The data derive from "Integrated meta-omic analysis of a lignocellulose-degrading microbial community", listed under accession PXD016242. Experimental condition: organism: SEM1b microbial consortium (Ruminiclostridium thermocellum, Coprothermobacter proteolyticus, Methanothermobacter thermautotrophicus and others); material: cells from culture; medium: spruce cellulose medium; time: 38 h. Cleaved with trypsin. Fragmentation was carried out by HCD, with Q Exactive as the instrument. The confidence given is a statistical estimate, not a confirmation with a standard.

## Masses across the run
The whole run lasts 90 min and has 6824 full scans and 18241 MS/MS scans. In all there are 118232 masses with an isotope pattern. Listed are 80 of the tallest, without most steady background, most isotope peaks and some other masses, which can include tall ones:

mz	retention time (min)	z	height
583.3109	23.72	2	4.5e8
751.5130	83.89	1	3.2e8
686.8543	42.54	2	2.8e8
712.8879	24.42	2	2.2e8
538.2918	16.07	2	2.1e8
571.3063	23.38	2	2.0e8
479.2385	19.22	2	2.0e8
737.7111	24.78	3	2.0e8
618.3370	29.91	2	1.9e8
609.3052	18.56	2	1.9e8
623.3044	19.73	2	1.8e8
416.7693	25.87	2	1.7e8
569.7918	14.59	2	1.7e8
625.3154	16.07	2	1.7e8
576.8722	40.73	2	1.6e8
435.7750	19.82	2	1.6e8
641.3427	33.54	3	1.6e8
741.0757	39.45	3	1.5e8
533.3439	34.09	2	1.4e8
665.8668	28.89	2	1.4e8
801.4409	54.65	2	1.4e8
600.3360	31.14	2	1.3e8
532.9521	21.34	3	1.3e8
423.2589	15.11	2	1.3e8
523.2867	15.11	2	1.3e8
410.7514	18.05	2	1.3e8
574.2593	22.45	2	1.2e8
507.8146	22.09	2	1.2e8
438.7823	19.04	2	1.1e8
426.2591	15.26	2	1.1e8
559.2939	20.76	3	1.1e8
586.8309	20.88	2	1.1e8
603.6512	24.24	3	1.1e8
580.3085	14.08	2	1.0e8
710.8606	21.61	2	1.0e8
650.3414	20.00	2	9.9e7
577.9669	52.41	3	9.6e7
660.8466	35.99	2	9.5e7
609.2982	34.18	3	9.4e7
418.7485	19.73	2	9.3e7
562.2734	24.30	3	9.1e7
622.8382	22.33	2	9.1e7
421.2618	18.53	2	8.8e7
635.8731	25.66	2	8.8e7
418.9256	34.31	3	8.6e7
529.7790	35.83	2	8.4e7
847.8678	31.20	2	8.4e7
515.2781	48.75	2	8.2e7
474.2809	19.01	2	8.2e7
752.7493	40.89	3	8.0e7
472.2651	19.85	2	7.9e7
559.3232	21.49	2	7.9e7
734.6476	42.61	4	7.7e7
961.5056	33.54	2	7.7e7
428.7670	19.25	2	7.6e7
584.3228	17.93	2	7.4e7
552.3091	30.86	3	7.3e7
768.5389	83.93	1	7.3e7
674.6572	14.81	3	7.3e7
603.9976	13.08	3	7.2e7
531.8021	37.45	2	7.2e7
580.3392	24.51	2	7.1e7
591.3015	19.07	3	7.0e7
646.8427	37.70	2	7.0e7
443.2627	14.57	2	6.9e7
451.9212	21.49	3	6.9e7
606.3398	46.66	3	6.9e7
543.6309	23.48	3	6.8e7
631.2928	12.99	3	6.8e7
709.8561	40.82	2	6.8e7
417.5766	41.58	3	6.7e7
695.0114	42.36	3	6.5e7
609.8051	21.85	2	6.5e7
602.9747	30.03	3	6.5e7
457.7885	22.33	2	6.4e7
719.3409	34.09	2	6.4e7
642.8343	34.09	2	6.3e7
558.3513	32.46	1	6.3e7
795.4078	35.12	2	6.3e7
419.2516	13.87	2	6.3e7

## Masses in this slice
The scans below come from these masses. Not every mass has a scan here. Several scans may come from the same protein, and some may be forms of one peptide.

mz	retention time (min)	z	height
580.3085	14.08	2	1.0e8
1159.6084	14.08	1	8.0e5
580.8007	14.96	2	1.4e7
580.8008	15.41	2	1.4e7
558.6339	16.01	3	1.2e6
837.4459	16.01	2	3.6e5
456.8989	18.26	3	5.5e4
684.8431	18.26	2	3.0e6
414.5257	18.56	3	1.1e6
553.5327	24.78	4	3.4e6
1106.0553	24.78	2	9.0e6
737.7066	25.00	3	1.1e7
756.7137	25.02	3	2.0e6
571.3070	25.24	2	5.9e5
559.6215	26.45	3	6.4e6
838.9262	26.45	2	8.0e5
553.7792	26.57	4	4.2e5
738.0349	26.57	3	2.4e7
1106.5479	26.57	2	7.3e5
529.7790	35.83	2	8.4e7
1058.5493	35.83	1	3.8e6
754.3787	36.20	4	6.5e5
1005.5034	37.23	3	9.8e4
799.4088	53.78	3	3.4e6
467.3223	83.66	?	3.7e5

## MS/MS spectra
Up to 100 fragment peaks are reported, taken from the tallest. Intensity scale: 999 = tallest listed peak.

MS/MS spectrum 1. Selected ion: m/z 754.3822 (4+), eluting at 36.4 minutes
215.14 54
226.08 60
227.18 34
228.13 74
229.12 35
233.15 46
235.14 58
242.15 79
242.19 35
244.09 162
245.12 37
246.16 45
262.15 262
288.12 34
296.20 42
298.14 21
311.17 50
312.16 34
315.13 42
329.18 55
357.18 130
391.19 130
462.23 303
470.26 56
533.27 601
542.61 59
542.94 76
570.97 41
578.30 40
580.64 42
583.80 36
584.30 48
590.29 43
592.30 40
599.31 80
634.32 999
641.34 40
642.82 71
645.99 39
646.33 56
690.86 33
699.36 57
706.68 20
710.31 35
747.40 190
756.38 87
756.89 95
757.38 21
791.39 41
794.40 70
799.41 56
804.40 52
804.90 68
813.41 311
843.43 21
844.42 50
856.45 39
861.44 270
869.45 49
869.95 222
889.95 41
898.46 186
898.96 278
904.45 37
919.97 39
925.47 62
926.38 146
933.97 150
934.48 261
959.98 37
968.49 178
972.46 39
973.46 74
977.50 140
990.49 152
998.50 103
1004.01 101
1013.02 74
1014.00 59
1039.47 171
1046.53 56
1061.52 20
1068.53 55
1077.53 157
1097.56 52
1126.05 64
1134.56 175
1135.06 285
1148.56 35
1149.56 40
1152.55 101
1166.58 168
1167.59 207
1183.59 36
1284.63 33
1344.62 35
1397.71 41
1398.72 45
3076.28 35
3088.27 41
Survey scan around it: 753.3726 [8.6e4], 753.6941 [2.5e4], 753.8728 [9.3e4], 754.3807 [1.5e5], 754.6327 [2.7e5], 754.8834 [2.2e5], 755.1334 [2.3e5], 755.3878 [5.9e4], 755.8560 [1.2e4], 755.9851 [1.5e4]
What it could be:
#1 LGAYQ(deam)NRLEHTINNLGASAENLTAAESR | 0.50
#2 LGAYQN(deam)RLEHTINNLGASAENLTAAESR | 0.45
Protein: Flagellin (fla, L7VMT1, Thermoclostridium stercorarium)
Fragment ions under the best match:
mz,ion
215.14,TI internal
228.13,IN internal
242.15,b3+
244.09,Q(deam)N internal
245.12,y2-NH3+
262.15,y2+
288.12,SAE internal
311.17,TIN-H2O internal
315.13,AEN internal
329.18,TIN internal
357.18,ENL internal
391.19,y3+
462.23,y4+
533.27,y5+
542.61,b14+++
542.94,b14+++ isotope
592.30,b10++
599.31,b16+++
634.32,y6+
642.82,b11++
699.36,b12++
747.40,y7+
756.38,b13++
756.89,b13++ isotope
794.40,b22+++
804.40,b7+
804.90,b14-NH3++
813.41,b14++
843.43,y8-H2O+
844.42,y8-NH3+
861.44,y8+
869.95,b15++
889.95,b16-NH3++
898.46,b16++
898.96,b16++ isotope
925.47,b17-NH3++
933.97,b17++
934.48,b17++ isotope
968.49,b18-H2O++
973.46,y9-NH3+
977.50,b18++
990.49,y9+
1004.01,b19-H2O++
1013.02,b19++
1046.53,b9+
1061.52,y10+
1068.53,b20-H2O++
1077.53,b20++
1126.05,b21-NH3++
1134.56,b21++
1135.06,b21++ isotope
1148.56,y11+
1149.56,y11+ isotope
1183.59,b10+
1284.63,b11+
1397.71,b12+
1398.72,b12+ isotope

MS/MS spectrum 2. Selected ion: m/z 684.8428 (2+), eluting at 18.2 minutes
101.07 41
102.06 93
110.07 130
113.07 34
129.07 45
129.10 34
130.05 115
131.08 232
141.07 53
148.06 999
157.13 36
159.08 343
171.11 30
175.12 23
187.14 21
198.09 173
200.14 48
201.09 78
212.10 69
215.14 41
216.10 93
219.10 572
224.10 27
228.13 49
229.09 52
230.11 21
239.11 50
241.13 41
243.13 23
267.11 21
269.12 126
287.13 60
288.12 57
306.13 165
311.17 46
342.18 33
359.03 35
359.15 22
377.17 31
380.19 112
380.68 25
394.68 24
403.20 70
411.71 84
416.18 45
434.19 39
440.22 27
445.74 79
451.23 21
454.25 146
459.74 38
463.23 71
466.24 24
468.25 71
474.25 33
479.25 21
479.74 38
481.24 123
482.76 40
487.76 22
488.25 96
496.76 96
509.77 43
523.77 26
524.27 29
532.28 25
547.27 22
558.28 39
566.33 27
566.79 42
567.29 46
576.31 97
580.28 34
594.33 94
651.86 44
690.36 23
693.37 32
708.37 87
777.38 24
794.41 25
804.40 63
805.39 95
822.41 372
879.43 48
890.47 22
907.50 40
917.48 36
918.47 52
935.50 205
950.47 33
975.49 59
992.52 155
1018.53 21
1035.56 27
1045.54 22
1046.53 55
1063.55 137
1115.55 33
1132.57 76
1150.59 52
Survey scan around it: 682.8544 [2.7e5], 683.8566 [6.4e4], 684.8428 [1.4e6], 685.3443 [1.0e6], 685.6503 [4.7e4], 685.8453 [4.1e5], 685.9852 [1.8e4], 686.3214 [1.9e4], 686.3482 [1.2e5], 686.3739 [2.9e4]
What it could be:
#1 LEHTINNLGASAE | 0.99
Protein: Flagellin (fla, L7VMT1, Thermoclostridium stercorarium)
Fragment ions:
mz,ion
101.07,GA-CO internal
102.06,immonium E
110.07,immonium H
129.07,GA internal
130.05,y1-H2O+
131.08,AS-CO internal
141.07,AS-H2O internal
148.06,y1+
159.08,AS internal
171.11,LG internal
198.09,GAS-H2O internal
200.14,IN-CO internal
201.09,y2-H2O+
212.10,ASA-H2O internal
215.14,a2+
216.10,GAS internal
219.10,y2+
228.13,IN internal
229.09,NN internal
230.11,ASA internal
239.11,HT internal
243.13,b2+
267.11,EH internal
287.13,GASA internal
288.12,y3-H2O+
306.13,y3+
342.18,INN internal
359.15,y4-H2O+
377.17,y4+
380.19,b3+
403.20,b7-NH3++
411.71,b7++
416.18,y5-H2O+
434.19,y5+
459.74,b8-NH3++
463.23,b4-H2O+
466.24,HTIN internal
468.25,b8++
481.24,b4+
487.76,b9-H2O++
488.25,b9-NH3++
496.76,b9++
523.77,b10-NH3++
524.27,b10-NH3++ isotope
532.28,b10++
547.27,y6+
566.33,a5+
566.79,b11-H2O++
567.29,b11-NH3++
576.31,b5-H2O+
594.33,b5+
690.36,b6-H2O+
708.37,b6+
794.41,a7+
804.40,b7-H2O+
805.39,b7-NH3+
822.41,b7+
907.50,a8+
917.48,b8-H2O+
918.47,b8-NH3+
935.50,b8+
975.49,b9-NH3+
992.52,b9+
1035.56,a10+
1045.54,b10-H2O+
1046.53,b10-NH3+
1063.55,b10+
1132.57,b11-H2O+
1150.59,b11+

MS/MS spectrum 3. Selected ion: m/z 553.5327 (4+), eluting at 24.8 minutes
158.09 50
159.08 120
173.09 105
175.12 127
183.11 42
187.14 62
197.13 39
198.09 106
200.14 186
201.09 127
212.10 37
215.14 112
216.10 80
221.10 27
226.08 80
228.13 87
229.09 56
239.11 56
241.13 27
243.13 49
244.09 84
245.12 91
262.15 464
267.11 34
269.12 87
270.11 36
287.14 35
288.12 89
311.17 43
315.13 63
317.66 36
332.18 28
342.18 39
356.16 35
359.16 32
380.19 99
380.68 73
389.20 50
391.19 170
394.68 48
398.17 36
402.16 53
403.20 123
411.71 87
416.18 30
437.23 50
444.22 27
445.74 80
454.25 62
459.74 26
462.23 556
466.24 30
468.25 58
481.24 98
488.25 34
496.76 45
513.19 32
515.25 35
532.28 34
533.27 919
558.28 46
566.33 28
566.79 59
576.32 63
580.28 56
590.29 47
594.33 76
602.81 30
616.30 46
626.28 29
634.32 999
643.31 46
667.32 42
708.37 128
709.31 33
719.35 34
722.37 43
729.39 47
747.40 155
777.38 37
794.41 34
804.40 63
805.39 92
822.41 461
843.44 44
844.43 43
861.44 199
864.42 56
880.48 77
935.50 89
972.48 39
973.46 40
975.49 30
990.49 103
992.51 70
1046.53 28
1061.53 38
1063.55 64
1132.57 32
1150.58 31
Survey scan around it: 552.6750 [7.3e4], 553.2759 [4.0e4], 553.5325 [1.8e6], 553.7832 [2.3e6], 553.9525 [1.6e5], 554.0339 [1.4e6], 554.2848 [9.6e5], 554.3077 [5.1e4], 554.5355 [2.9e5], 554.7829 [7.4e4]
Compared with scan 2, the neutral mass is about 842.43 Da heavier. Recurring here: that scan's b7++, b8+, b8++, b9+, b9++, b10+, b10++ and b11+. Shifted by that mass: scan 2's y1+ to 990.49 (y9+ here), y2+ to 1061.53 (y10+ here).
What it could be:
#1 LEHTINNLGASAENLTAAESR | 0.99
Protein: Flagellin (fla, L7VMT1, Thermoclostridium stercorarium)
Fragment ions:
mz,ion
158.09,y1-NH3+
159.08,AS internal
173.09,TA internal
175.12,y1+
198.09,GAS-H2O internal
200.14,IN-CO internal
201.09,AE internal
215.14,a2+
216.10,GAS internal
221.10,HT-H2O internal
226.08,EN-H2O internal
228.13,IN internal
229.09,NN internal
239.11,HT internal
243.13,b2+
244.09,EN internal
245.12,y2-NH3+
262.15,y2+
267.11,EH internal
270.11,SAE-H2O internal
287.14,GASA internal
288.12,SAE internal
315.13,AEN internal
317.66,y6++
342.18,INN internal
359.16,ASAE internal
380.19,b3+
391.19,y3+
402.16,SAEN internal
403.20,b7-NH3++
411.71,b7++
444.22,y4-H2O+
459.74,b8-NH3++
462.23,y4+
466.24,HTIN internal
468.25,b8++
481.24,b4+
488.25,b9-NH3++
496.76,b9++
515.25,y5-H2O+
532.28,b10++
533.27,y5+
566.33,a5+
566.79,b11-H2O++
576.32,b5-H2O+
594.33,b5+
616.30,y6-H2O+
634.32,y6+
667.32,b13-NH3++
708.37,b6+
729.39,y7-H2O+
747.40,y7+
794.41,a7+
804.40,b7-H2O+
805.39,b7-NH3+
822.41,b7+
843.44,y8-H2O+
861.44,y8+
935.50,b8+
972.48,y9-H2O+
973.46,y9-NH3+
975.49,b19++
990.49,y9+
992.51,b9+
1046.53,b10-NH3+
1061.53,y10+
1063.55,b10+
1132.57,b11-H2O+
1150.58,b11+

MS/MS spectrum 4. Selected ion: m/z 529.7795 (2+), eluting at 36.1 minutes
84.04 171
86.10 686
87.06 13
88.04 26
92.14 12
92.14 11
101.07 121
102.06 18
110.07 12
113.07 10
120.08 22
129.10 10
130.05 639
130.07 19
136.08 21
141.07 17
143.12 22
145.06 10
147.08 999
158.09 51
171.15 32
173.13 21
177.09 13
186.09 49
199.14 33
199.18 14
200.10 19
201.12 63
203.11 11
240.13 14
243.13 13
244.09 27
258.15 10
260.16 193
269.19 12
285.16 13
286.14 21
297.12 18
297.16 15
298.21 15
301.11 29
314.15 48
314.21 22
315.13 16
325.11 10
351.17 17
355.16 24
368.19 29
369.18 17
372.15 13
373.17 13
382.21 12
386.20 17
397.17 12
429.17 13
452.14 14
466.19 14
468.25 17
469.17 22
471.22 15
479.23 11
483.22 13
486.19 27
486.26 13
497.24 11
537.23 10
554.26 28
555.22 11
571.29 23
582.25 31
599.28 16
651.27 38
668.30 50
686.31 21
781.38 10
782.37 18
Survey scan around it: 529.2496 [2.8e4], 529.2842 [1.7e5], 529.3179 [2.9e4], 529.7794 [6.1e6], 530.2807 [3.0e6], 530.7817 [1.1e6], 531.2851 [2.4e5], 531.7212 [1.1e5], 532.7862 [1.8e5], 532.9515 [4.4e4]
What it could be:
#1 NAQDGISLIQ | 0.99
Protein: Flagellin (fla, L7VMT1, Thermoclostridium stercorarium)
Fragment ions:
mz,ion
84.04,immonium Q-NH3
86.10,immonium L/I
87.06,a1+
88.04,immonium D
101.07,immonium Q
130.05,y1-NH3+
147.08,y1+
158.09,a2+
173.13,IS-CO internal
186.09,b2+
200.10,AQ internal
201.12,IS internal
240.13,GIS-H2O internal
243.13,y2-NH3+
244.09,QD internal
258.15,GIS internal
260.16,y2+
286.14,DGI internal
297.12,b3-NH3+
301.11,QDG internal
314.15,b3+
314.21,ISL internal
315.13,AQD internal
372.15,AQDG internal
373.17,DGIS internal
429.17,b4+
469.17,b5-NH3+
486.19,b5+
571.29,a6+
582.25,b6-NH3+
599.28,b6+
668.30,b7-H2O+
686.31,b7+
781.38,b8-H2O+
782.37,b8-NH3+

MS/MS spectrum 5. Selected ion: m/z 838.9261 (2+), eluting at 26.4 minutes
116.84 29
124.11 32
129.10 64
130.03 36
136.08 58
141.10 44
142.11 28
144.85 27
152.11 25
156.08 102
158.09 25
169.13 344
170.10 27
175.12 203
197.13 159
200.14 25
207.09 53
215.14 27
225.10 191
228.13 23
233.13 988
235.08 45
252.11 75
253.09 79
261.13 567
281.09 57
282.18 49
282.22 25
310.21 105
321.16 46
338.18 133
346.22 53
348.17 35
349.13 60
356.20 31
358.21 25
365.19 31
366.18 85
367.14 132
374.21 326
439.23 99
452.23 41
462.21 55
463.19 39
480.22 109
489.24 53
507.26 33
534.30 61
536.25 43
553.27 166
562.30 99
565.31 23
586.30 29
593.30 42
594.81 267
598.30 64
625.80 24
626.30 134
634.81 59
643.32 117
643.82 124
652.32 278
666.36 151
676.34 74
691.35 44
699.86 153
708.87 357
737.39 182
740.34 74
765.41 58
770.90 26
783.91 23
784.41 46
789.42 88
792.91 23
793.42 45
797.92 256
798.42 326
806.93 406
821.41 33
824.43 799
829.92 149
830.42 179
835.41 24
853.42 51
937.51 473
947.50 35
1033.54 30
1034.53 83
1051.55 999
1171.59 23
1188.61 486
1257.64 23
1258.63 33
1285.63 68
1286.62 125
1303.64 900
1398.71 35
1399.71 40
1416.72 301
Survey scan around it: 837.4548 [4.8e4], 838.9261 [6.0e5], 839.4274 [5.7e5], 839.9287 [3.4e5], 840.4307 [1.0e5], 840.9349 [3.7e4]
What it could be:
#1 M(ox)IIN(deam)HNISALNTYR | 0.99
Protein: Flagellin (fla, L7VMT1, Thermoclostridium stercorarium)
Fragment ions:
mz,ion
136.08,immonium Y
158.09,y1-NH3+
175.12,y1+
197.13,b2-CH4SO+
200.14,NI-CO internal
225.10,N(deam)H-CO internal
228.13,NI internal
233.13,a2+
252.11,HN internal
253.09,N(deam)H internal
261.13,b2+
310.21,b3-CH4SO+
321.16,y2-NH3+
338.18,y2+
346.22,a3+
356.20,b3-H2O+
365.19,HNI internal
366.18,IN(deam)H internal
367.14,N(deam)HN internal
374.21,b3+
439.23,y3+
452.23,HNIS internal
480.22,IN(deam)HN internal
489.24,b4+
536.25,y4-NH3+
553.27,y4+
562.30,b5-CH4SO+
586.30,y10-NH3++
594.81,y10++
598.30,a5+
626.30,b5+
643.32,y11-H2O++
643.82,y11-H2O++ isotope
652.32,y11++
666.36,y5+
676.34,b6-CH4SO+
699.86,y12-H2O++
708.87,y12++
737.39,y6+
740.34,b6+
765.41,y13++
806.93,precursor-CH4SO++
824.43,y7+
829.92,precursor-H2O++
830.42,precursor-H2O++ isotope
835.41,b7-H2O+
853.42,b7+
937.51,y8+
947.50,b9-CH4SO+
1033.54,y9-H2O+
1034.53,y9-NH3+
1051.55,y9+
1171.59,y10-NH3+
1188.61,y10+
1285.63,y11-H2O+
1286.62,y11-NH3+
1303.64,y11+
1398.71,y12-H2O+
1399.71,y12-H2O+ isotope
1416.72,y12+

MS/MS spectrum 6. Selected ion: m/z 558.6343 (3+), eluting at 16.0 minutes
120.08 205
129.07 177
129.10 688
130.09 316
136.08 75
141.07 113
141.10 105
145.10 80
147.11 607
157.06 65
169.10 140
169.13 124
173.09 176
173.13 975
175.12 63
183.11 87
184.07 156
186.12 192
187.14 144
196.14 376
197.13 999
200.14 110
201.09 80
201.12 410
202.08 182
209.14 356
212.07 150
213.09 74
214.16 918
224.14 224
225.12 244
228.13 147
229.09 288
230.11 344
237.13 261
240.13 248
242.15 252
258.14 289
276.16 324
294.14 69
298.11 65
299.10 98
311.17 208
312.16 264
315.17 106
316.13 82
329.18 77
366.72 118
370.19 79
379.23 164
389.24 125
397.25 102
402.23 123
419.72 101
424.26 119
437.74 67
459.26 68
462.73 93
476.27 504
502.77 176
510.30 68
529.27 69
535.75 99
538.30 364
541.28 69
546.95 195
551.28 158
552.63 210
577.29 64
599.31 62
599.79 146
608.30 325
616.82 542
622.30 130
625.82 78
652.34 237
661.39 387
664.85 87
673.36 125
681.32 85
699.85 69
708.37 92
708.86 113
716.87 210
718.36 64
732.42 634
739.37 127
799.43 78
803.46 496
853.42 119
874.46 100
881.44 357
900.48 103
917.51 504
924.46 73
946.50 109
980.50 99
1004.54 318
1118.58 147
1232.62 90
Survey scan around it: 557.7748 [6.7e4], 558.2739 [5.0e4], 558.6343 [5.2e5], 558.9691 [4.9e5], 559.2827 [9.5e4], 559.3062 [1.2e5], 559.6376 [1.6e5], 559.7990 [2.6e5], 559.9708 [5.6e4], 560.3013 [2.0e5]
What it could be:
#1 QLSLNNSNAAK(cam)SIEK | 0.90
Protein: Flagellin (fla, L7VMT1, Thermoclostridium stercorarium)
Fragment ions:
mz,ion
129.10,y1-H2O+
130.09,y1-NH3+
147.11,y1+
173.13,LS-CO internal
183.11,LS-H2O internal
184.07,NS-H2O internal
200.14,LN-CO internal
201.12,LS internal
202.08,NS internal
214.16,a2+
224.14,b2-H2O+
225.12,b2-NH3+
228.13,LN internal
229.09,NN internal
242.15,b2+
258.14,y2-H2O+
276.16,y2+
298.11,NNS-H2O internal
311.17,b3-H2O+
312.16,b3-NH3+
315.17,SLN internal
316.13,NNS internal
329.18,b3+
366.72,y6++
389.24,y3+
402.23,y7++
424.26,b4-H2O+
459.26,y8++
476.27,y4+
502.77,y9++
538.30,b5-H2O+
551.28,y10-NH3++
552.63,precursor-H2O+++
608.30,y11-NH3++
616.82,y11++
652.34,b6-H2O+
661.39,y5+
664.85,y12-NH3++
673.36,y12++
708.37,y13-NH3++
708.86,y13-NH3++ isotope
716.87,y13++
732.42,y6+
739.37,b7-H2O+
803.46,y7+
853.42,b8-H2O+
900.48,y8-NH3+
917.51,y8+
924.46,b9-H2O+
1004.54,y9+
1118.58,y10+
1232.62,y11+

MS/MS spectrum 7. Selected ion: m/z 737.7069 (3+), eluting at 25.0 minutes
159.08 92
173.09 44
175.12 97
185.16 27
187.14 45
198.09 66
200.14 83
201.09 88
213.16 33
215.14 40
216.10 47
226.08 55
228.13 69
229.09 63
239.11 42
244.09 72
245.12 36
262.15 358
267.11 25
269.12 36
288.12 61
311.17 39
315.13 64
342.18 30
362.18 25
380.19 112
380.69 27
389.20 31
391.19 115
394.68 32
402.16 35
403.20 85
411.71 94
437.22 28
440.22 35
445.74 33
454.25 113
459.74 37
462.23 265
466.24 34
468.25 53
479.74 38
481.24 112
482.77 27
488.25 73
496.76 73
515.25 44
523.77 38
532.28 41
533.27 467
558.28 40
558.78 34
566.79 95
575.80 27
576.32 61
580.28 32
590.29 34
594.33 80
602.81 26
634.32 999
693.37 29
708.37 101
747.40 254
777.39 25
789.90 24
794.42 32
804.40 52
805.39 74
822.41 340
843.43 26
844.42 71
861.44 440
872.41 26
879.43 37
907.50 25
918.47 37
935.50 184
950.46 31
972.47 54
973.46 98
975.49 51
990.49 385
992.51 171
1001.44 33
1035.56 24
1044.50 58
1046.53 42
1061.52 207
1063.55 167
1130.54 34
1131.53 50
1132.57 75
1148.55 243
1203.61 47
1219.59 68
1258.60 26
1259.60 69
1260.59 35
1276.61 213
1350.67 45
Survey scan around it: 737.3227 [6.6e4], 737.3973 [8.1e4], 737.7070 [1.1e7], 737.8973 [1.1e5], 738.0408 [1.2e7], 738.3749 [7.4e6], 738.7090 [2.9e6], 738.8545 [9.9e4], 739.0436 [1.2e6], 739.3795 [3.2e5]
The same neutral mass as scan 3, in a different charge state and at about the same time. The peaks in common include that scan's y3+, y4+, y5+, y6+, y7+, y8+, y9+ and y10+.
What it could be:
#1 LEHTINNLGASAENLTAAESR | 0.99
Protein: Flagellin (fla, L7VMT1, Thermoclostridium stercorarium)
Fragment ions:
mz,ion
159.08,AS internal
173.09,TA internal
175.12,y1+
198.09,GAS-H2O internal
200.14,IN-CO internal
201.09,AE internal
215.14,a2+
216.10,GAS internal
226.08,EN-H2O internal
228.13,IN internal
229.09,NN internal
239.11,HT internal
244.09,EN internal
245.12,y2-NH3+
262.15,y2+
267.11,EH internal
288.12,SAE internal
315.13,AEN internal
342.18,INN internal
362.18,b3-H2O+
380.19,b3+
391.19,y3+
402.16,SAEN internal
403.20,b7-NH3++
411.71,b7++
459.74,b8-NH3++
462.23,y4+
466.24,HTIN internal
468.25,b8++
481.24,b4+
488.25,b9-NH3++
496.76,b9++
523.77,b10-NH3++
532.28,b10++
533.27,y5+
566.79,b11-H2O++
575.80,b11++
576.32,b5-H2O+
594.33,b5+
634.32,y6+
708.37,b6+
747.40,y7+
794.42,a7+
804.40,b7-H2O+
805.39,b7-NH3+
822.41,b7+
843.43,y8-H2O+
844.42,y8-NH3+
861.44,y8+
907.50,a8+
918.47,b8-NH3+
935.50,b8+
972.47,y9-H2O+
973.46,y9-NH3+
975.49,b19++
990.49,y9+
992.51,b9+
1035.56,a10+
1044.50,y10-NH3+
1046.53,b10-NH3+
1061.52,y10+
1063.55,b10+
1130.54,y11-H2O+
1131.53,y11-NH3+
1132.57,b11-H2O+
1148.55,y11+
1203.61,b12-H2O+
1219.59,y12+
1258.60,y13-H2O+
1276.61,y13+
1350.67,b13+

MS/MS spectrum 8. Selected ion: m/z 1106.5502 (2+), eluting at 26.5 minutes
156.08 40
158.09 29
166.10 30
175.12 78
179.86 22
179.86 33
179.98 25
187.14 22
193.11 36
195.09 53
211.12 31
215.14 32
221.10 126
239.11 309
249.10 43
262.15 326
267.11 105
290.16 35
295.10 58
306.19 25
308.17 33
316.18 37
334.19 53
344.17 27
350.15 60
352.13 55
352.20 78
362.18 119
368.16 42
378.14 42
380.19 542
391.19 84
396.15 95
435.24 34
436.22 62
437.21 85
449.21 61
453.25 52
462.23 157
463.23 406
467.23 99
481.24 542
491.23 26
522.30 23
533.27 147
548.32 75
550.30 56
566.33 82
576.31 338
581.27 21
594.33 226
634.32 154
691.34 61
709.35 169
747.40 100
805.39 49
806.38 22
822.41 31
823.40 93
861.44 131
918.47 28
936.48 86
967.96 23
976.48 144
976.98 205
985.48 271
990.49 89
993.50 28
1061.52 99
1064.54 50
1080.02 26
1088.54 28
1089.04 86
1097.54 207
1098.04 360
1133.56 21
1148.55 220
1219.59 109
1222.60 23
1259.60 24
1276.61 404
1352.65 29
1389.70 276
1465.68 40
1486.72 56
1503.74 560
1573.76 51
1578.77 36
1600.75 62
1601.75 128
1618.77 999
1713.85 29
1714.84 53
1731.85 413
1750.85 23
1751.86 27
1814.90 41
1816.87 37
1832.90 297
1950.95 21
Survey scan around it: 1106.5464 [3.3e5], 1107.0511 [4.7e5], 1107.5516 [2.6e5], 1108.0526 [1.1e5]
Against scan 3, this peptide measures about 0.98 Da heavier. Shared peaks include scan 3's y3+, y4+, y5+, y6+, y7+, y8+, y9+ and y10+. Moved by the same mass: that scan's b6+ to 709.35, b7+ to 823.40, b8+ to 936.48, b9+ to 993.50, b10+ to 1064.54.
What it could be:
#1 LEHTIN(deam)NLGASAENLTAAESR | 0.99
Protein: Flagellin (fla, L7VMT1, Thermoclostridium stercorarium)
Fragment ions:
mz,ion
158.09,y1-NH3+
175.12,y1+
211.12,HT-CO internal
215.14,a2+
221.10,HT-H2O internal
239.11,HT internal
249.10,EH-H2O internal
262.15,y2+
267.11,EH internal
350.15,EHT-H2O internal
352.20,a3+
362.18,b3-H2O+
368.16,EHT internal
380.19,b3+
391.19,y3+
453.25,a4+
462.23,y4+
463.23,b4-H2O+
467.23,HTIN(deam) internal
481.24,b4+
533.27,y5+
566.33,a5+
576.31,b5-H2O+
594.33,b5+
634.32,y6+
691.34,b6-H2O+
709.35,b6+
747.40,y7+
805.39,b7-H2O+
823.40,b7+
861.44,y8+
918.47,b8-H2O+
936.48,b8+
976.48,b9-NH3+
976.98,y19-NH3++
985.48,y19++
990.49,y9+
993.50,b9+
1061.52,y10+
1064.54,b10+
1097.54,precursor-H2O++
1098.04,precursor-NH3++
1133.56,b11-H2O+
1148.55,y11+
1219.59,y12+
1222.60,b12+
1259.60,y13-NH3+
1276.61,y13+
1389.70,y14+
1465.68,b14+
1486.72,y15-NH3+
1503.74,y15+
1578.77,b15+
1600.75,y16-H2O+
1601.75,y16-NH3+
1618.77,y16+
1713.85,y17-H2O+
1714.84,y17-NH3+
1731.85,y17+
1750.85,b17+
1751.86,b17+ isotope
1814.90,y18-H2O+
1832.90,y18+
1950.95,b19+

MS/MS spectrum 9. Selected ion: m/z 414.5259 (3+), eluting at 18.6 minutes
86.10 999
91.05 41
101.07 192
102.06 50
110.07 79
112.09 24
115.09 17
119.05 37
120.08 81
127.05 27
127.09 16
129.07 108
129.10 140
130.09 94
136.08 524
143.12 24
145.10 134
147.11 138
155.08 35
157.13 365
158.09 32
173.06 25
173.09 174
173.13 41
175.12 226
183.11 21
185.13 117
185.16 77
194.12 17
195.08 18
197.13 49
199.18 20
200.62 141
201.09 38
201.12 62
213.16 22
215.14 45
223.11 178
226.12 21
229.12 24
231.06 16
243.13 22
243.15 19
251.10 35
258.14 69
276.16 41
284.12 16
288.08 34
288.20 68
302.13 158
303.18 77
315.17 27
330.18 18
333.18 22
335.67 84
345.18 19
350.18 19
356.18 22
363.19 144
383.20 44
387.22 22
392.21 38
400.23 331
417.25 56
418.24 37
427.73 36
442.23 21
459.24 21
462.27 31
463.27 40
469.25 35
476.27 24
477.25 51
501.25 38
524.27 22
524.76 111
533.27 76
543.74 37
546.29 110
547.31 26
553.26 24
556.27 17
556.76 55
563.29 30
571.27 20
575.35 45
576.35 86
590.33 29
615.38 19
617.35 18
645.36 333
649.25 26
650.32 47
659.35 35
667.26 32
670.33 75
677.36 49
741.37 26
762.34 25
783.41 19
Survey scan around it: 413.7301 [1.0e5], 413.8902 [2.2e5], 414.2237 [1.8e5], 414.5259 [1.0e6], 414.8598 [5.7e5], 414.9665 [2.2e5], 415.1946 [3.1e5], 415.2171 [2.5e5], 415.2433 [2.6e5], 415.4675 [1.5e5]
What it could be: unassigned

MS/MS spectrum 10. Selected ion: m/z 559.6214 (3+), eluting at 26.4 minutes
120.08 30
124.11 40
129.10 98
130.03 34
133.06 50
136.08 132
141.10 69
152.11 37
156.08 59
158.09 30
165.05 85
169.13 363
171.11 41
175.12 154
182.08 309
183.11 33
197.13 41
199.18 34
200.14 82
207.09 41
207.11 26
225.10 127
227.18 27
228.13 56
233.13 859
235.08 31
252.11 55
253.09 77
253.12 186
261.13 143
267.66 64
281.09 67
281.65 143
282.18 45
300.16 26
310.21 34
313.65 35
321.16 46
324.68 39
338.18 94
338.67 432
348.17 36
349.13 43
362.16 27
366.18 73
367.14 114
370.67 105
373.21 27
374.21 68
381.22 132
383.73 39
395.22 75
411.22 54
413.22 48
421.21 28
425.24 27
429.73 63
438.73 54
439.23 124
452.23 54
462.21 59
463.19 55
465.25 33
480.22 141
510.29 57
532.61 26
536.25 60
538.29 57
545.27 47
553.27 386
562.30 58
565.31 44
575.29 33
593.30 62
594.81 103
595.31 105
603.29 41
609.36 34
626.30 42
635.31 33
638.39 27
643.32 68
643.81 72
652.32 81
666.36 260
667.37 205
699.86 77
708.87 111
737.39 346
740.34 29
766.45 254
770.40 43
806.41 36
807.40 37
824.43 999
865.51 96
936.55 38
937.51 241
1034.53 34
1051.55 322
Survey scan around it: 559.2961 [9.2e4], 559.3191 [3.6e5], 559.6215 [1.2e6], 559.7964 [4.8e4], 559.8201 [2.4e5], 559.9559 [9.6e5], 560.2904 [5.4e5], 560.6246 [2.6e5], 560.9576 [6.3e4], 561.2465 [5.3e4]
Same neutral mass as scan 5, at another charge and at about the same time. Recurring here: scan 5's y5+, y6+, y7+, y8+, y9+, y10++, y11++ and y12++.
What it could be:
#1 M(ox)IIN(deam)HNISALNTYR | 0.98
Protein: Flagellin (fla, L7VMT1, Thermoclostridium stercorarium)
Fragment ions:
mz,ion
136.08,immonium Y
158.09,y1-NH3+
175.12,y1+
197.13,b2-CH4SO+
199.18,II-CO internal
200.14,NI-CO internal
225.10,N(deam)H-CO internal
227.18,II internal
228.13,NI internal
233.13,a2+
252.11,HN internal
253.09,N(deam)H internal
261.13,b2+
310.21,b3-CH4SO+
313.65,b5++
321.16,y2-NH3+
324.68,y5-H2O++
338.18,y2+
362.16,b6-NH3++
366.18,IN(deam)H internal
367.14,N(deam)HN internal
370.67,b6++
374.21,b3+
425.24,b4-CH4SO+
439.23,y3+
452.23,HNIS internal
480.22,IN(deam)HN internal
536.25,y4-NH3+
538.29,precursor-CH4SO+++
553.27,y4+
562.30,b5-CH4SO+
594.81,y10++
595.31,y10++ isotope
626.30,b5+
643.32,y11-H2O++
643.81,y11-NH3++
652.32,y11++
666.36,y5+
699.86,y12-H2O++
708.87,y12++
737.39,y6+
740.34,b6+
806.41,y7-H2O+
807.40,y7-NH3+
824.43,y7+
937.51,y8+
1034.53,y9-NH3+
1051.55,y9+

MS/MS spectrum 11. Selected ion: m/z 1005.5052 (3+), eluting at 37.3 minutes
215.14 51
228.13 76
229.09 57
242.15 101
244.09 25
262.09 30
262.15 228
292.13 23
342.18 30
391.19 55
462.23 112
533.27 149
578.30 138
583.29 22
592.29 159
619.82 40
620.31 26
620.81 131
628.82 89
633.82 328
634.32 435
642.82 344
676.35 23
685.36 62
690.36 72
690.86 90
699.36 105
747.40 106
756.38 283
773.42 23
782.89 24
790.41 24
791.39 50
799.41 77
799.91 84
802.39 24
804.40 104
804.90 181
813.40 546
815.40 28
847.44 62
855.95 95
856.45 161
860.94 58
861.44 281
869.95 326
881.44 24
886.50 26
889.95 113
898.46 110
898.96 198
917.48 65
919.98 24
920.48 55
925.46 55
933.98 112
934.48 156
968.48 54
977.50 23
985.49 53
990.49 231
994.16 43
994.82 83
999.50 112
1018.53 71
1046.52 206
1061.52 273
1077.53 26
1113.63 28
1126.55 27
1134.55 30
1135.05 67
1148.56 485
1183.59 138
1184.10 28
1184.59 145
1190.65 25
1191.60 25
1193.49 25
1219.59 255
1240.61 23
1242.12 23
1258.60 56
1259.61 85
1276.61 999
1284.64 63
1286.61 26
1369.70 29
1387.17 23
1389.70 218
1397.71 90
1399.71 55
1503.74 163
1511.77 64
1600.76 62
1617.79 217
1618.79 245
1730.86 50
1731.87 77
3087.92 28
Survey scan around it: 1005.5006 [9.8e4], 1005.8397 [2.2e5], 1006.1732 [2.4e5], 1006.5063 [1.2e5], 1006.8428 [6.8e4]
Relative to scan 8, this peptide measures about 802.41 Da heavier. Shared peaks include that scan's y8+, y9+, y10+, y11+, y12+, y13+, y14+ and y15+. Shifted by that mass: that scan's b6+ to 1511.77 (b13+ here).
What it could be:
#1 LGAYQN(deam)RLEHTINNLGASAENLTAAESR | 0.50
#2 LGAYQ(deam)NRLEHTINNLGASAENLTAAESR | 0.45
Protein: Flagellin (fla, L7VMT1, Thermoclostridium stercorarium)
Fragment ions under the best match:
mz,ion
215.14,TI internal
228.13,IN internal
229.09,NN internal
242.15,b3+
244.09,QN(deam) internal
262.15,y2+
292.13,YQ internal
342.18,INN internal
391.19,y3+
462.23,y4+
533.27,b5+
583.29,b10-H2O++
592.29,b10++
633.82,b11-H2O++
634.32,y6+
642.82,b11++
690.36,b12-H2O++
690.86,b12-H2O++ isotope
699.36,b12++
747.40,y7+
756.38,b13++
804.40,b7+
804.90,b14-NH3++
813.40,b14++
860.94,b15-H2O++
861.44,y8+
869.95,b15++
889.95,b16-NH3++
898.46,b16++
898.96,b16++ isotope
917.48,b8+
925.46,b17-NH3++
933.98,b17++
934.48,b17++ isotope
968.48,b18-H2O++
977.50,b18++
990.49,y9+
999.50,precursor-H2O+++
1018.53,a9+
1046.52,b9+
1061.52,y10+
1077.53,b20++
1134.55,b21++
1135.05,b21++ isotope
1148.56,y11+
1183.59,b10+
1184.10,y22++
1184.59,b10+ isotope
1219.59,y12+
1258.60,y13-H2O+
1259.61,y13-H2O+ isotope
1276.61,y13+
1284.64,b11+
1387.17,y25++
1389.70,y14+
1397.71,b12+
1503.74,y15+
1511.77,b13+
1600.76,y16-NH3+
1617.79,y16+
1618.79,y16+ isotope
1730.86,y17+
1731.87,y17+ isotope

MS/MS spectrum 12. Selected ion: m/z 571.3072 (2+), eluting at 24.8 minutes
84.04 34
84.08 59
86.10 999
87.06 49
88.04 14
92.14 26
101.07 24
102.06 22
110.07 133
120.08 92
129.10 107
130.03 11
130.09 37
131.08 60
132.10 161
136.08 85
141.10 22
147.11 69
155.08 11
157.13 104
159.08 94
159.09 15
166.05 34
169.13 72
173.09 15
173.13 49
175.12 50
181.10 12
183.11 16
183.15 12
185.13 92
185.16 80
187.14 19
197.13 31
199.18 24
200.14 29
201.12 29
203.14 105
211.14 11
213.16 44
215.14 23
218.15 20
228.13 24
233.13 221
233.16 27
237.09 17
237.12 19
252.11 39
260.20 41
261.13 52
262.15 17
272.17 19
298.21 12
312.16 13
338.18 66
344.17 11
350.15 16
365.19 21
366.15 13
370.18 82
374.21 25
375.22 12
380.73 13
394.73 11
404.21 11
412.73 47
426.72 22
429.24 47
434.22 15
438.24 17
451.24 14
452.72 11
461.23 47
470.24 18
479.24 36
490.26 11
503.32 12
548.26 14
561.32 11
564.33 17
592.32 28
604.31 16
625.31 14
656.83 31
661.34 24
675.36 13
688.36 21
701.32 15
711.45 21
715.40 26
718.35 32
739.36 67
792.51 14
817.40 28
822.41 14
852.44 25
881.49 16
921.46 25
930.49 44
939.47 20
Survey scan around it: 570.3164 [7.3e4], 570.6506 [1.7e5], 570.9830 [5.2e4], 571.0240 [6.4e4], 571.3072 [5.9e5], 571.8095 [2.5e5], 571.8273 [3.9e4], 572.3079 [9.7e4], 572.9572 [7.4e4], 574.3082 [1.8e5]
Against scan 5, this peptide measures about 535.24 Da lighter. The peaks in common include that scan's b2+ and b3+. Shifted by that mass: scan 5's y12+ to 881.49 (y8+ here).
What it could be:
#1 M(ox)IINHNISAL | 0.99
Protein: Flagellin (fla, L7VMT1, Thermoclostridium stercorarium)
Fragment ions:
mz,ion
86.10,immonium L/I
87.06,immonium N
110.07,immonium H
131.08,SA-CO internal
132.10,y1+
159.08,SA internal
173.13,IS-CO internal
183.11,IS-H2O internal
185.13,y2-H2O+
197.13,b2-CH4SO+
200.14,IN-CO internal
201.12,IS internal
203.14,y2+
228.13,IN internal
233.13,a2+
252.11,NH internal
261.13,b2+
365.19,INH internal
366.15,NHN internal
370.18,b6++
374.21,b3+
426.72,b7++
461.23,b8-H2O++
470.24,b8++
479.24,INHN internal
561.32,b5-CH4SO+
625.31,b5+
675.36,b6-CH4SO+
739.36,b6+
852.44,b7+
881.49,y8+
921.46,b8-H2O+
939.47,b8+

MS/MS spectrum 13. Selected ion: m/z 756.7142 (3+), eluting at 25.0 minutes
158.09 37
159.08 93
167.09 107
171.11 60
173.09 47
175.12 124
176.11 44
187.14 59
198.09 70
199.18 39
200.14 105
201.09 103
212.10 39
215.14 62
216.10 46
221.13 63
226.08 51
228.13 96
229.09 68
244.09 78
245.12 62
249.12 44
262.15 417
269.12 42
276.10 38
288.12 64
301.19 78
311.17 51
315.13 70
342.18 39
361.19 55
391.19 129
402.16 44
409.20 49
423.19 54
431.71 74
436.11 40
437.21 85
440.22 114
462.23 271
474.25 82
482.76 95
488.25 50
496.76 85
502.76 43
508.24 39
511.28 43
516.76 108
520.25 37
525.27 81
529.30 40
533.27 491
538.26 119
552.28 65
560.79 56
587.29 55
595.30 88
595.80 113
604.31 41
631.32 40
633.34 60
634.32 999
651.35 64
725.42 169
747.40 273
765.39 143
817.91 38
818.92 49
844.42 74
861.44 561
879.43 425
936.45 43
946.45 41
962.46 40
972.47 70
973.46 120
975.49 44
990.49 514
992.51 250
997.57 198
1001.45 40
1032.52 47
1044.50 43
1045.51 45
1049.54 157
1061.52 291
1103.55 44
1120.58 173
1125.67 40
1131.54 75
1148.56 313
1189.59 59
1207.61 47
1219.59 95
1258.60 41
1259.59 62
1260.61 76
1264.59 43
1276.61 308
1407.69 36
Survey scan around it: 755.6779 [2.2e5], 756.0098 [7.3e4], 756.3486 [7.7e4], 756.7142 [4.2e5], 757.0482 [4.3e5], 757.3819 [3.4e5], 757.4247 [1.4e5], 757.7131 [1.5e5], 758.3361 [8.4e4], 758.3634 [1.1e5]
Compared with scan 3, the neutral mass is about 57.02 Da heavier. The peaks in common include that scan's y3+, y4+, y5+, y6+, y7+, y8+, y9+ and y10+. Shifted by that mass: scan 3's b3+ to 437.21, b4+ to 538.26, b5+ to 651.35, b6+ to 765.39, b7+ to 879.43.
What it could be:
#1 (cam)-LEHTINNLGASAENLTAAESR | 0.55
#2 LEH(cam)TINNLGASAENLTAAESR | 0.25
#3 another sequence or form | 0.20
Protein: Flagellin (fla, L7VMT1, Thermoclostridium stercorarium), if the peptide is right
Fragment ions under the best match:
mz,ion
158.09,y1-NH3+
159.08,AS internal
171.11,b1+
173.09,TA internal
175.12,y1+
187.14,TI-CO internal
198.09,GAS-H2O internal
200.14,IN-CO internal
201.09,AE internal
215.14,TI internal
216.10,GAS internal
226.08,EN-H2O internal
228.13,IN internal
229.09,NN internal
244.09,EN internal
245.12,y2-NH3+
262.15,y2+
288.12,SAE internal
315.13,AEN internal
342.18,INN internal
391.19,y3+
402.16,SAEN internal
431.71,b7-NH3++
437.21,b3+
440.22,b7++
462.23,y4+
488.25,b8-NH3++
496.76,b8++
516.76,b9-NH3++
520.25,b4-H2O+
525.27,b9++
533.27,y5+
538.26,b4+
552.28,b10-NH3++
560.79,b10++
595.30,b11-H2O++
595.80,b11-H2O++ isotope
604.31,b11++
633.34,b5-H2O+
634.32,y6+
651.35,b5+
747.40,y7+
765.39,b6+
817.91,b15++
844.42,y8-NH3+
861.44,y8+
879.43,b7+
972.47,y9-H2O+
973.46,y9-NH3+
975.49,b8-NH3+
990.49,y9+
992.51,b8+
1032.52,b9-NH3+
1044.50,y10-NH3+
1045.51,y10-NH3+ isotope
1049.54,b9+
1061.52,y10+
1103.55,b10-NH3+
1120.58,b10+
1131.54,y11-NH3+
1148.56,y11+
1189.59,b11-H2O+
1207.61,b11+
1219.59,y12+
1258.60,y13-H2O+
1259.59,y13-NH3+
1276.61,y13+
1407.69,b13+

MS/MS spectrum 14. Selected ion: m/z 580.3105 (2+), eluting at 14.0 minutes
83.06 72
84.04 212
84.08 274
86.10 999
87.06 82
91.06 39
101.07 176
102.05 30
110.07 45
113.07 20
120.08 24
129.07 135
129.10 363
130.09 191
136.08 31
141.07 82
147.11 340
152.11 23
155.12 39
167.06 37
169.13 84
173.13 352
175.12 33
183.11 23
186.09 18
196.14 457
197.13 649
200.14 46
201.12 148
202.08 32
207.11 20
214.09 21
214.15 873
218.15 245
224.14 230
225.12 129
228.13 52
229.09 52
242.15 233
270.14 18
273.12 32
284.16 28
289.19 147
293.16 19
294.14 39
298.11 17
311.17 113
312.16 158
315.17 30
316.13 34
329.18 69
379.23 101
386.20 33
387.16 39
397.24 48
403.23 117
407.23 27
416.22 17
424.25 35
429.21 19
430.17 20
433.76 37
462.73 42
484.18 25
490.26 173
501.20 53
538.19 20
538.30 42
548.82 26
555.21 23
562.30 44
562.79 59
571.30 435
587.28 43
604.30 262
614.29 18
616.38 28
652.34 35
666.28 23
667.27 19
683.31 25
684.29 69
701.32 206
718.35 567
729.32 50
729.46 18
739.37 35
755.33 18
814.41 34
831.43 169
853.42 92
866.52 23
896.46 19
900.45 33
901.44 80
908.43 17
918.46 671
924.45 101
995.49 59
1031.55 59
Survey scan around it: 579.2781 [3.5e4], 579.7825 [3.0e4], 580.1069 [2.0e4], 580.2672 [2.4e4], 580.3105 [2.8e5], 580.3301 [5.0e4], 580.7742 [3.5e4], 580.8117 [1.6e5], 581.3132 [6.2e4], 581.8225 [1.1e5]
Compared with scan 6, this peptide measures about 514.27 Da lighter. Shared peaks include that scan's b2+, b3+ and y1+. Shifted by that mass: scan 6's y6+ to 218.15 (y2+ here), y7+ to 289.19 (y3+ here), y8+ to 403.23 (y4+ here), y9+ to 490.26 (y5+ here), y10+ to 604.30 (y6+ here).
What it could be:
#1 QLSLNNSNAAK | 0.99
Protein: Flagellin (fla, L7VMT1, Thermoclostridium stercorarium)
Fragment ions:
mz,ion
84.04,immonium Q-NH3
84.08,immonium K-NH3
86.10,immonium L/I
87.06,immonium N
101.07,a1+
129.10,y1-H2O+
130.09,y1-NH3+
147.11,y1+
186.09,NA internal
200.14,y2-H2O+
201.12,y2-NH3+
202.08,NS internal
214.15,a2+
218.15,y2+
224.14,b2-H2O+
225.12,b2-NH3+
228.13,LN internal
229.09,NN internal
242.15,b2+
273.12,SNA internal
289.19,y3+
294.14,y6-NH3++
298.11,NNS-H2O internal
311.17,b3-H2O+
312.16,b3-NH3+
315.17,SLN internal
316.13,NNS internal
329.18,b3+
386.20,y4-NH3+
387.16,NSNA internal
403.23,y4+
416.22,y8++
424.25,b4-H2O+
429.21,SLNN internal
430.17,NNSN internal
490.26,y5+
538.30,b5-H2O+
571.30,precursor-H2O++
587.28,y6-NH3+
604.30,y6+
652.34,b6-H2O+
701.32,y7-NH3+
718.35,y7+
739.37,b7-H2O+
814.41,y8-NH3+
831.43,y8+
853.42,b8-H2O+
900.45,y9-H2O+
901.44,y9-NH3+
918.46,y9+
924.45,b9-H2O+
995.49,b10-H2O+
1031.55,y10+

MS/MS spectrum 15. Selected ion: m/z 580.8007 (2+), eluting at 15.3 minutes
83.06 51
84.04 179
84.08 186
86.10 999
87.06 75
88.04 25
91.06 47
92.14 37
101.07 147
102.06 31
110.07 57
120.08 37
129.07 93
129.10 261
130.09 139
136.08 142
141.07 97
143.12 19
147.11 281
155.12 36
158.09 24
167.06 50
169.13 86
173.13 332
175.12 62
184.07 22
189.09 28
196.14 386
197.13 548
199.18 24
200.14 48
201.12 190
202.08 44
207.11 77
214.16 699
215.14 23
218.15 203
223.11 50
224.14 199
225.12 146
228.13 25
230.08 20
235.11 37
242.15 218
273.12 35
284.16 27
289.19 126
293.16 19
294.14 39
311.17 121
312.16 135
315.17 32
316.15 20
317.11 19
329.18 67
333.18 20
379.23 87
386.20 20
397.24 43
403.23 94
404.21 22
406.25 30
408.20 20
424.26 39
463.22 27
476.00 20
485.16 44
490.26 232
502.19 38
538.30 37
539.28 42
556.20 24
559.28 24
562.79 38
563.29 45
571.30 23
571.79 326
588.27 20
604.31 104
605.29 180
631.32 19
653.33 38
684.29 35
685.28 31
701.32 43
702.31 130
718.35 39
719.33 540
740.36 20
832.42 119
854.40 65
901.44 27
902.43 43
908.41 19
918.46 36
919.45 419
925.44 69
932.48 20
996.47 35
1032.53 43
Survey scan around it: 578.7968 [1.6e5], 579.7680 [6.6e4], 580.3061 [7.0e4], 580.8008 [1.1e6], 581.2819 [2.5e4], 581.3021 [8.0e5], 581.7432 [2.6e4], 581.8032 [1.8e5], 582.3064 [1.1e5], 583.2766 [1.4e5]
Relative to scan 14, this peptide measures about 0.98 Da heavier. The peaks in common include scan 14's b2+, b3+, y1+, y2+, y3+, y4+ and y5+. Shifted by that mass: scan 14's y6+ to 605.29, y7+ to 719.33, y8+ to 832.42, y9+ to 919.45, y10+ to 1032.53.
What it could be:
#1 QLSLNN(deam)SNAAK | 0.90
Protein: Flagellin (fla, L7VMT1, Thermoclostridium stercorarium)
Fragment ions:
mz,ion
84.04,immonium Q-NH3
84.08,immonium K-NH3
86.10,immonium L/I
87.06,immonium N
101.07,a1+
129.10,y1-H2O+
130.09,y1-NH3+
147.11,y1+
184.07,SN-H2O internal
200.14,y2-H2O+
201.12,y2-NH3+
202.08,SN internal
214.16,a2+
218.15,y2+
224.14,b2-H2O+
225.12,b2-NH3+
228.13,LN internal
230.08,NN(deam) internal
242.15,b2+
273.12,SNA internal
289.19,y3+
294.14,y6-H2O++
311.17,b3-H2O+
312.16,b3-NH3+
315.17,SLN internal
317.11,NN(deam)S internal
329.18,b3+
386.20,y4-NH3+
403.23,y4+
408.20,y8-NH3++
424.26,b4-H2O+
490.26,y5+
538.30,b5-H2O+
539.28,b5-NH3+
571.79,precursor-H2O++
588.27,y6-NH3+
605.29,y6+
653.33,b6-H2O+
701.32,y7-H2O+
702.31,y7-NH3+
719.33,y7+
740.36,b7-H2O+
832.42,y8+
854.40,b8-H2O+
901.44,y9-H2O+
902.43,y9-NH3+
919.45,y9+
925.44,b9-H2O+
996.47,b10-H2O+
1032.53,y10+

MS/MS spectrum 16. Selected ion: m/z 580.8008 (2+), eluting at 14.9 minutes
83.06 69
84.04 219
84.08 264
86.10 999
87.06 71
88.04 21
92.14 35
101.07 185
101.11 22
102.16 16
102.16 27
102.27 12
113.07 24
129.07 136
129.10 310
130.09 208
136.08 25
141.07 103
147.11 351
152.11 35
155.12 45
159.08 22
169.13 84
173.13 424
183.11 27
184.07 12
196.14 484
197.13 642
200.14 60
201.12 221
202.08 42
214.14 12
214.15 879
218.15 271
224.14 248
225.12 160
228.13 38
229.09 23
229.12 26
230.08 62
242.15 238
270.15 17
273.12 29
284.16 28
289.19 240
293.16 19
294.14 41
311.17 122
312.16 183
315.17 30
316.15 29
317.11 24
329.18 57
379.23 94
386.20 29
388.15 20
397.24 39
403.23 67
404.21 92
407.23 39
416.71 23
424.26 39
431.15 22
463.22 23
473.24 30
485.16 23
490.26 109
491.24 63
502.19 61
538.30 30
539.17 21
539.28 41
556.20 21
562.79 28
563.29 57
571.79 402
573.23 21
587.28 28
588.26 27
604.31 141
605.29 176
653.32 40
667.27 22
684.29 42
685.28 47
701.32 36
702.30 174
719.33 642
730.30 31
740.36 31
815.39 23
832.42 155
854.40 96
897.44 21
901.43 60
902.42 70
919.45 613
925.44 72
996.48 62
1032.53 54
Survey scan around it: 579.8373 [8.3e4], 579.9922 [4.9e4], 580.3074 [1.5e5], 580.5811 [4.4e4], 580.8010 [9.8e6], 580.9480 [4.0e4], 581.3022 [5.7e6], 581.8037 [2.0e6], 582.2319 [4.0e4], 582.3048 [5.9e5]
Same precursor as scan 15 and at about the same time. A modification may sit on another residue here, which would move the fragments between the two sites. Shared peaks include that scan's y1+, y2+, y3+, y6+, y7+, y8+, y9+ and y10+.
What it could be:
#1 QLSLNNSN(deam)AAK | 0.55
#2 QLSLNN(deam)SNAAK | 0.40
Protein: Flagellin (fla, L7VMT1, Thermoclostridium stercorarium)
Fragment ions under the best match:
mz,ion
84.04,immonium Q-NH3
84.08,immonium K-NH3
86.10,immonium L/I
87.06,immonium N
101.07,a1+
101.11,immonium K
129.10,y1-H2O+
130.09,y1-NH3+
147.11,y1+
184.07,NS-H2O internal
200.14,y2-H2O+
201.12,y2-NH3+
202.08,NS internal
214.15,a2+
218.15,y2+
224.14,b2-H2O+
225.12,b2-NH3+
228.13,LN internal
229.09,NN internal
242.15,b2+
289.19,y3+
294.14,y6-H2O++
311.17,b3-H2O+
312.16,b3-NH3+
315.17,SLN internal
317.11,NSN(deam) internal
329.18,b3+
386.20,y4-H2O+
388.15,NSN(deam)A internal
404.21,y4+
416.71,y8++
424.26,b4-H2O+
431.15,NNSN(deam) internal
473.24,y5-H2O+
491.24,y5+
538.30,b5-H2O+
539.28,b5-NH3+
571.79,precursor-H2O++
587.28,y6-H2O+
588.26,y6-NH3+
605.29,y6+
653.32,b6-NH3+
701.32,y7-H2O+
702.30,y7-NH3+
719.33,y7+
740.36,b7-NH3+
815.39,y8-NH3+
832.42,y8+
854.40,b8-H2O+
901.43,y9-H2O+
902.42,y9-NH3+
919.45,y9+
925.44,b9-H2O+
996.48,b10-H2O+
1032.53,y10+

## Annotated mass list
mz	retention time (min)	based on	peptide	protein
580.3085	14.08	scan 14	QLSLNNSNAAK	fla
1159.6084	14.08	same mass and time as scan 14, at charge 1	QLSLNNSNAAK	fla
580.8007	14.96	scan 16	QLSLNNSN(deam)AAK (site uncertain)	fla
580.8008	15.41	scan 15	QLSLNN(deam)SNAAK	fla
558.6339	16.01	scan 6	QLSLNNSNAAK(cam)SIEK	fla
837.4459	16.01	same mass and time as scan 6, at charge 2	QLSLNNSNAAK(cam)SIEK	fla
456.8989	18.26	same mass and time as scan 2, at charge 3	LEHTINNLGASAE	fla
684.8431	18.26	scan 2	LEHTINNLGASAE	fla
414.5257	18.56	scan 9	unlabelled	-
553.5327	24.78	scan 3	LEHTINNLGASAENLTAAESR	fla
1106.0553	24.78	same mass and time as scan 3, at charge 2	LEHTINNLGASAENLTAAESR	fla
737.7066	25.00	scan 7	LEHTINNLGASAENLTAAESR	fla
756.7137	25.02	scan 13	(cam)-LEHTINNLGASAENLTAAESR (uncertain)	fla, if the peptide is right
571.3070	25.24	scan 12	M(ox)IINHNISAL	fla
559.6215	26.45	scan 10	M(ox)IIN(deam)HNISALNTYR	fla
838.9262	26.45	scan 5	M(ox)IIN(deam)HNISALNTYR	fla
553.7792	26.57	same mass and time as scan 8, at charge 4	LEHTIN(deam)NLGASAENLTAAESR	fla
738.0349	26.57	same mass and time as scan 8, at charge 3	LEHTIN(deam)NLGASAENLTAAESR	fla
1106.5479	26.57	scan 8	LEHTIN(deam)NLGASAENLTAAESR	fla
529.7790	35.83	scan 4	NAQDGISLIQ	fla
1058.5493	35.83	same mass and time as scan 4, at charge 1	NAQDGISLIQ	fla
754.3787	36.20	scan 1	LGAYQ(deam)NRLEHTINNLGASAENLTAAESR (site uncertain)	fla
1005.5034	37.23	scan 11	LGAYQN(deam)RLEHTINNLGASAENLTAAESR (site uncertain)	fla
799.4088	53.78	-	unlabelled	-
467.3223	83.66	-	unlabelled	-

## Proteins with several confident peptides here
- Scans 1, 2, 3, 4, 5, 6, 7, 8, 10, 11, 12, 14, 15 and 16: 8 peptides of Flagellin (fla, L7VMT1, Thermoclostridium stercorarium). These scans cover residues 1-29, 65-74 and 345-372 of its 414 residues. Scan 13 may belong here too.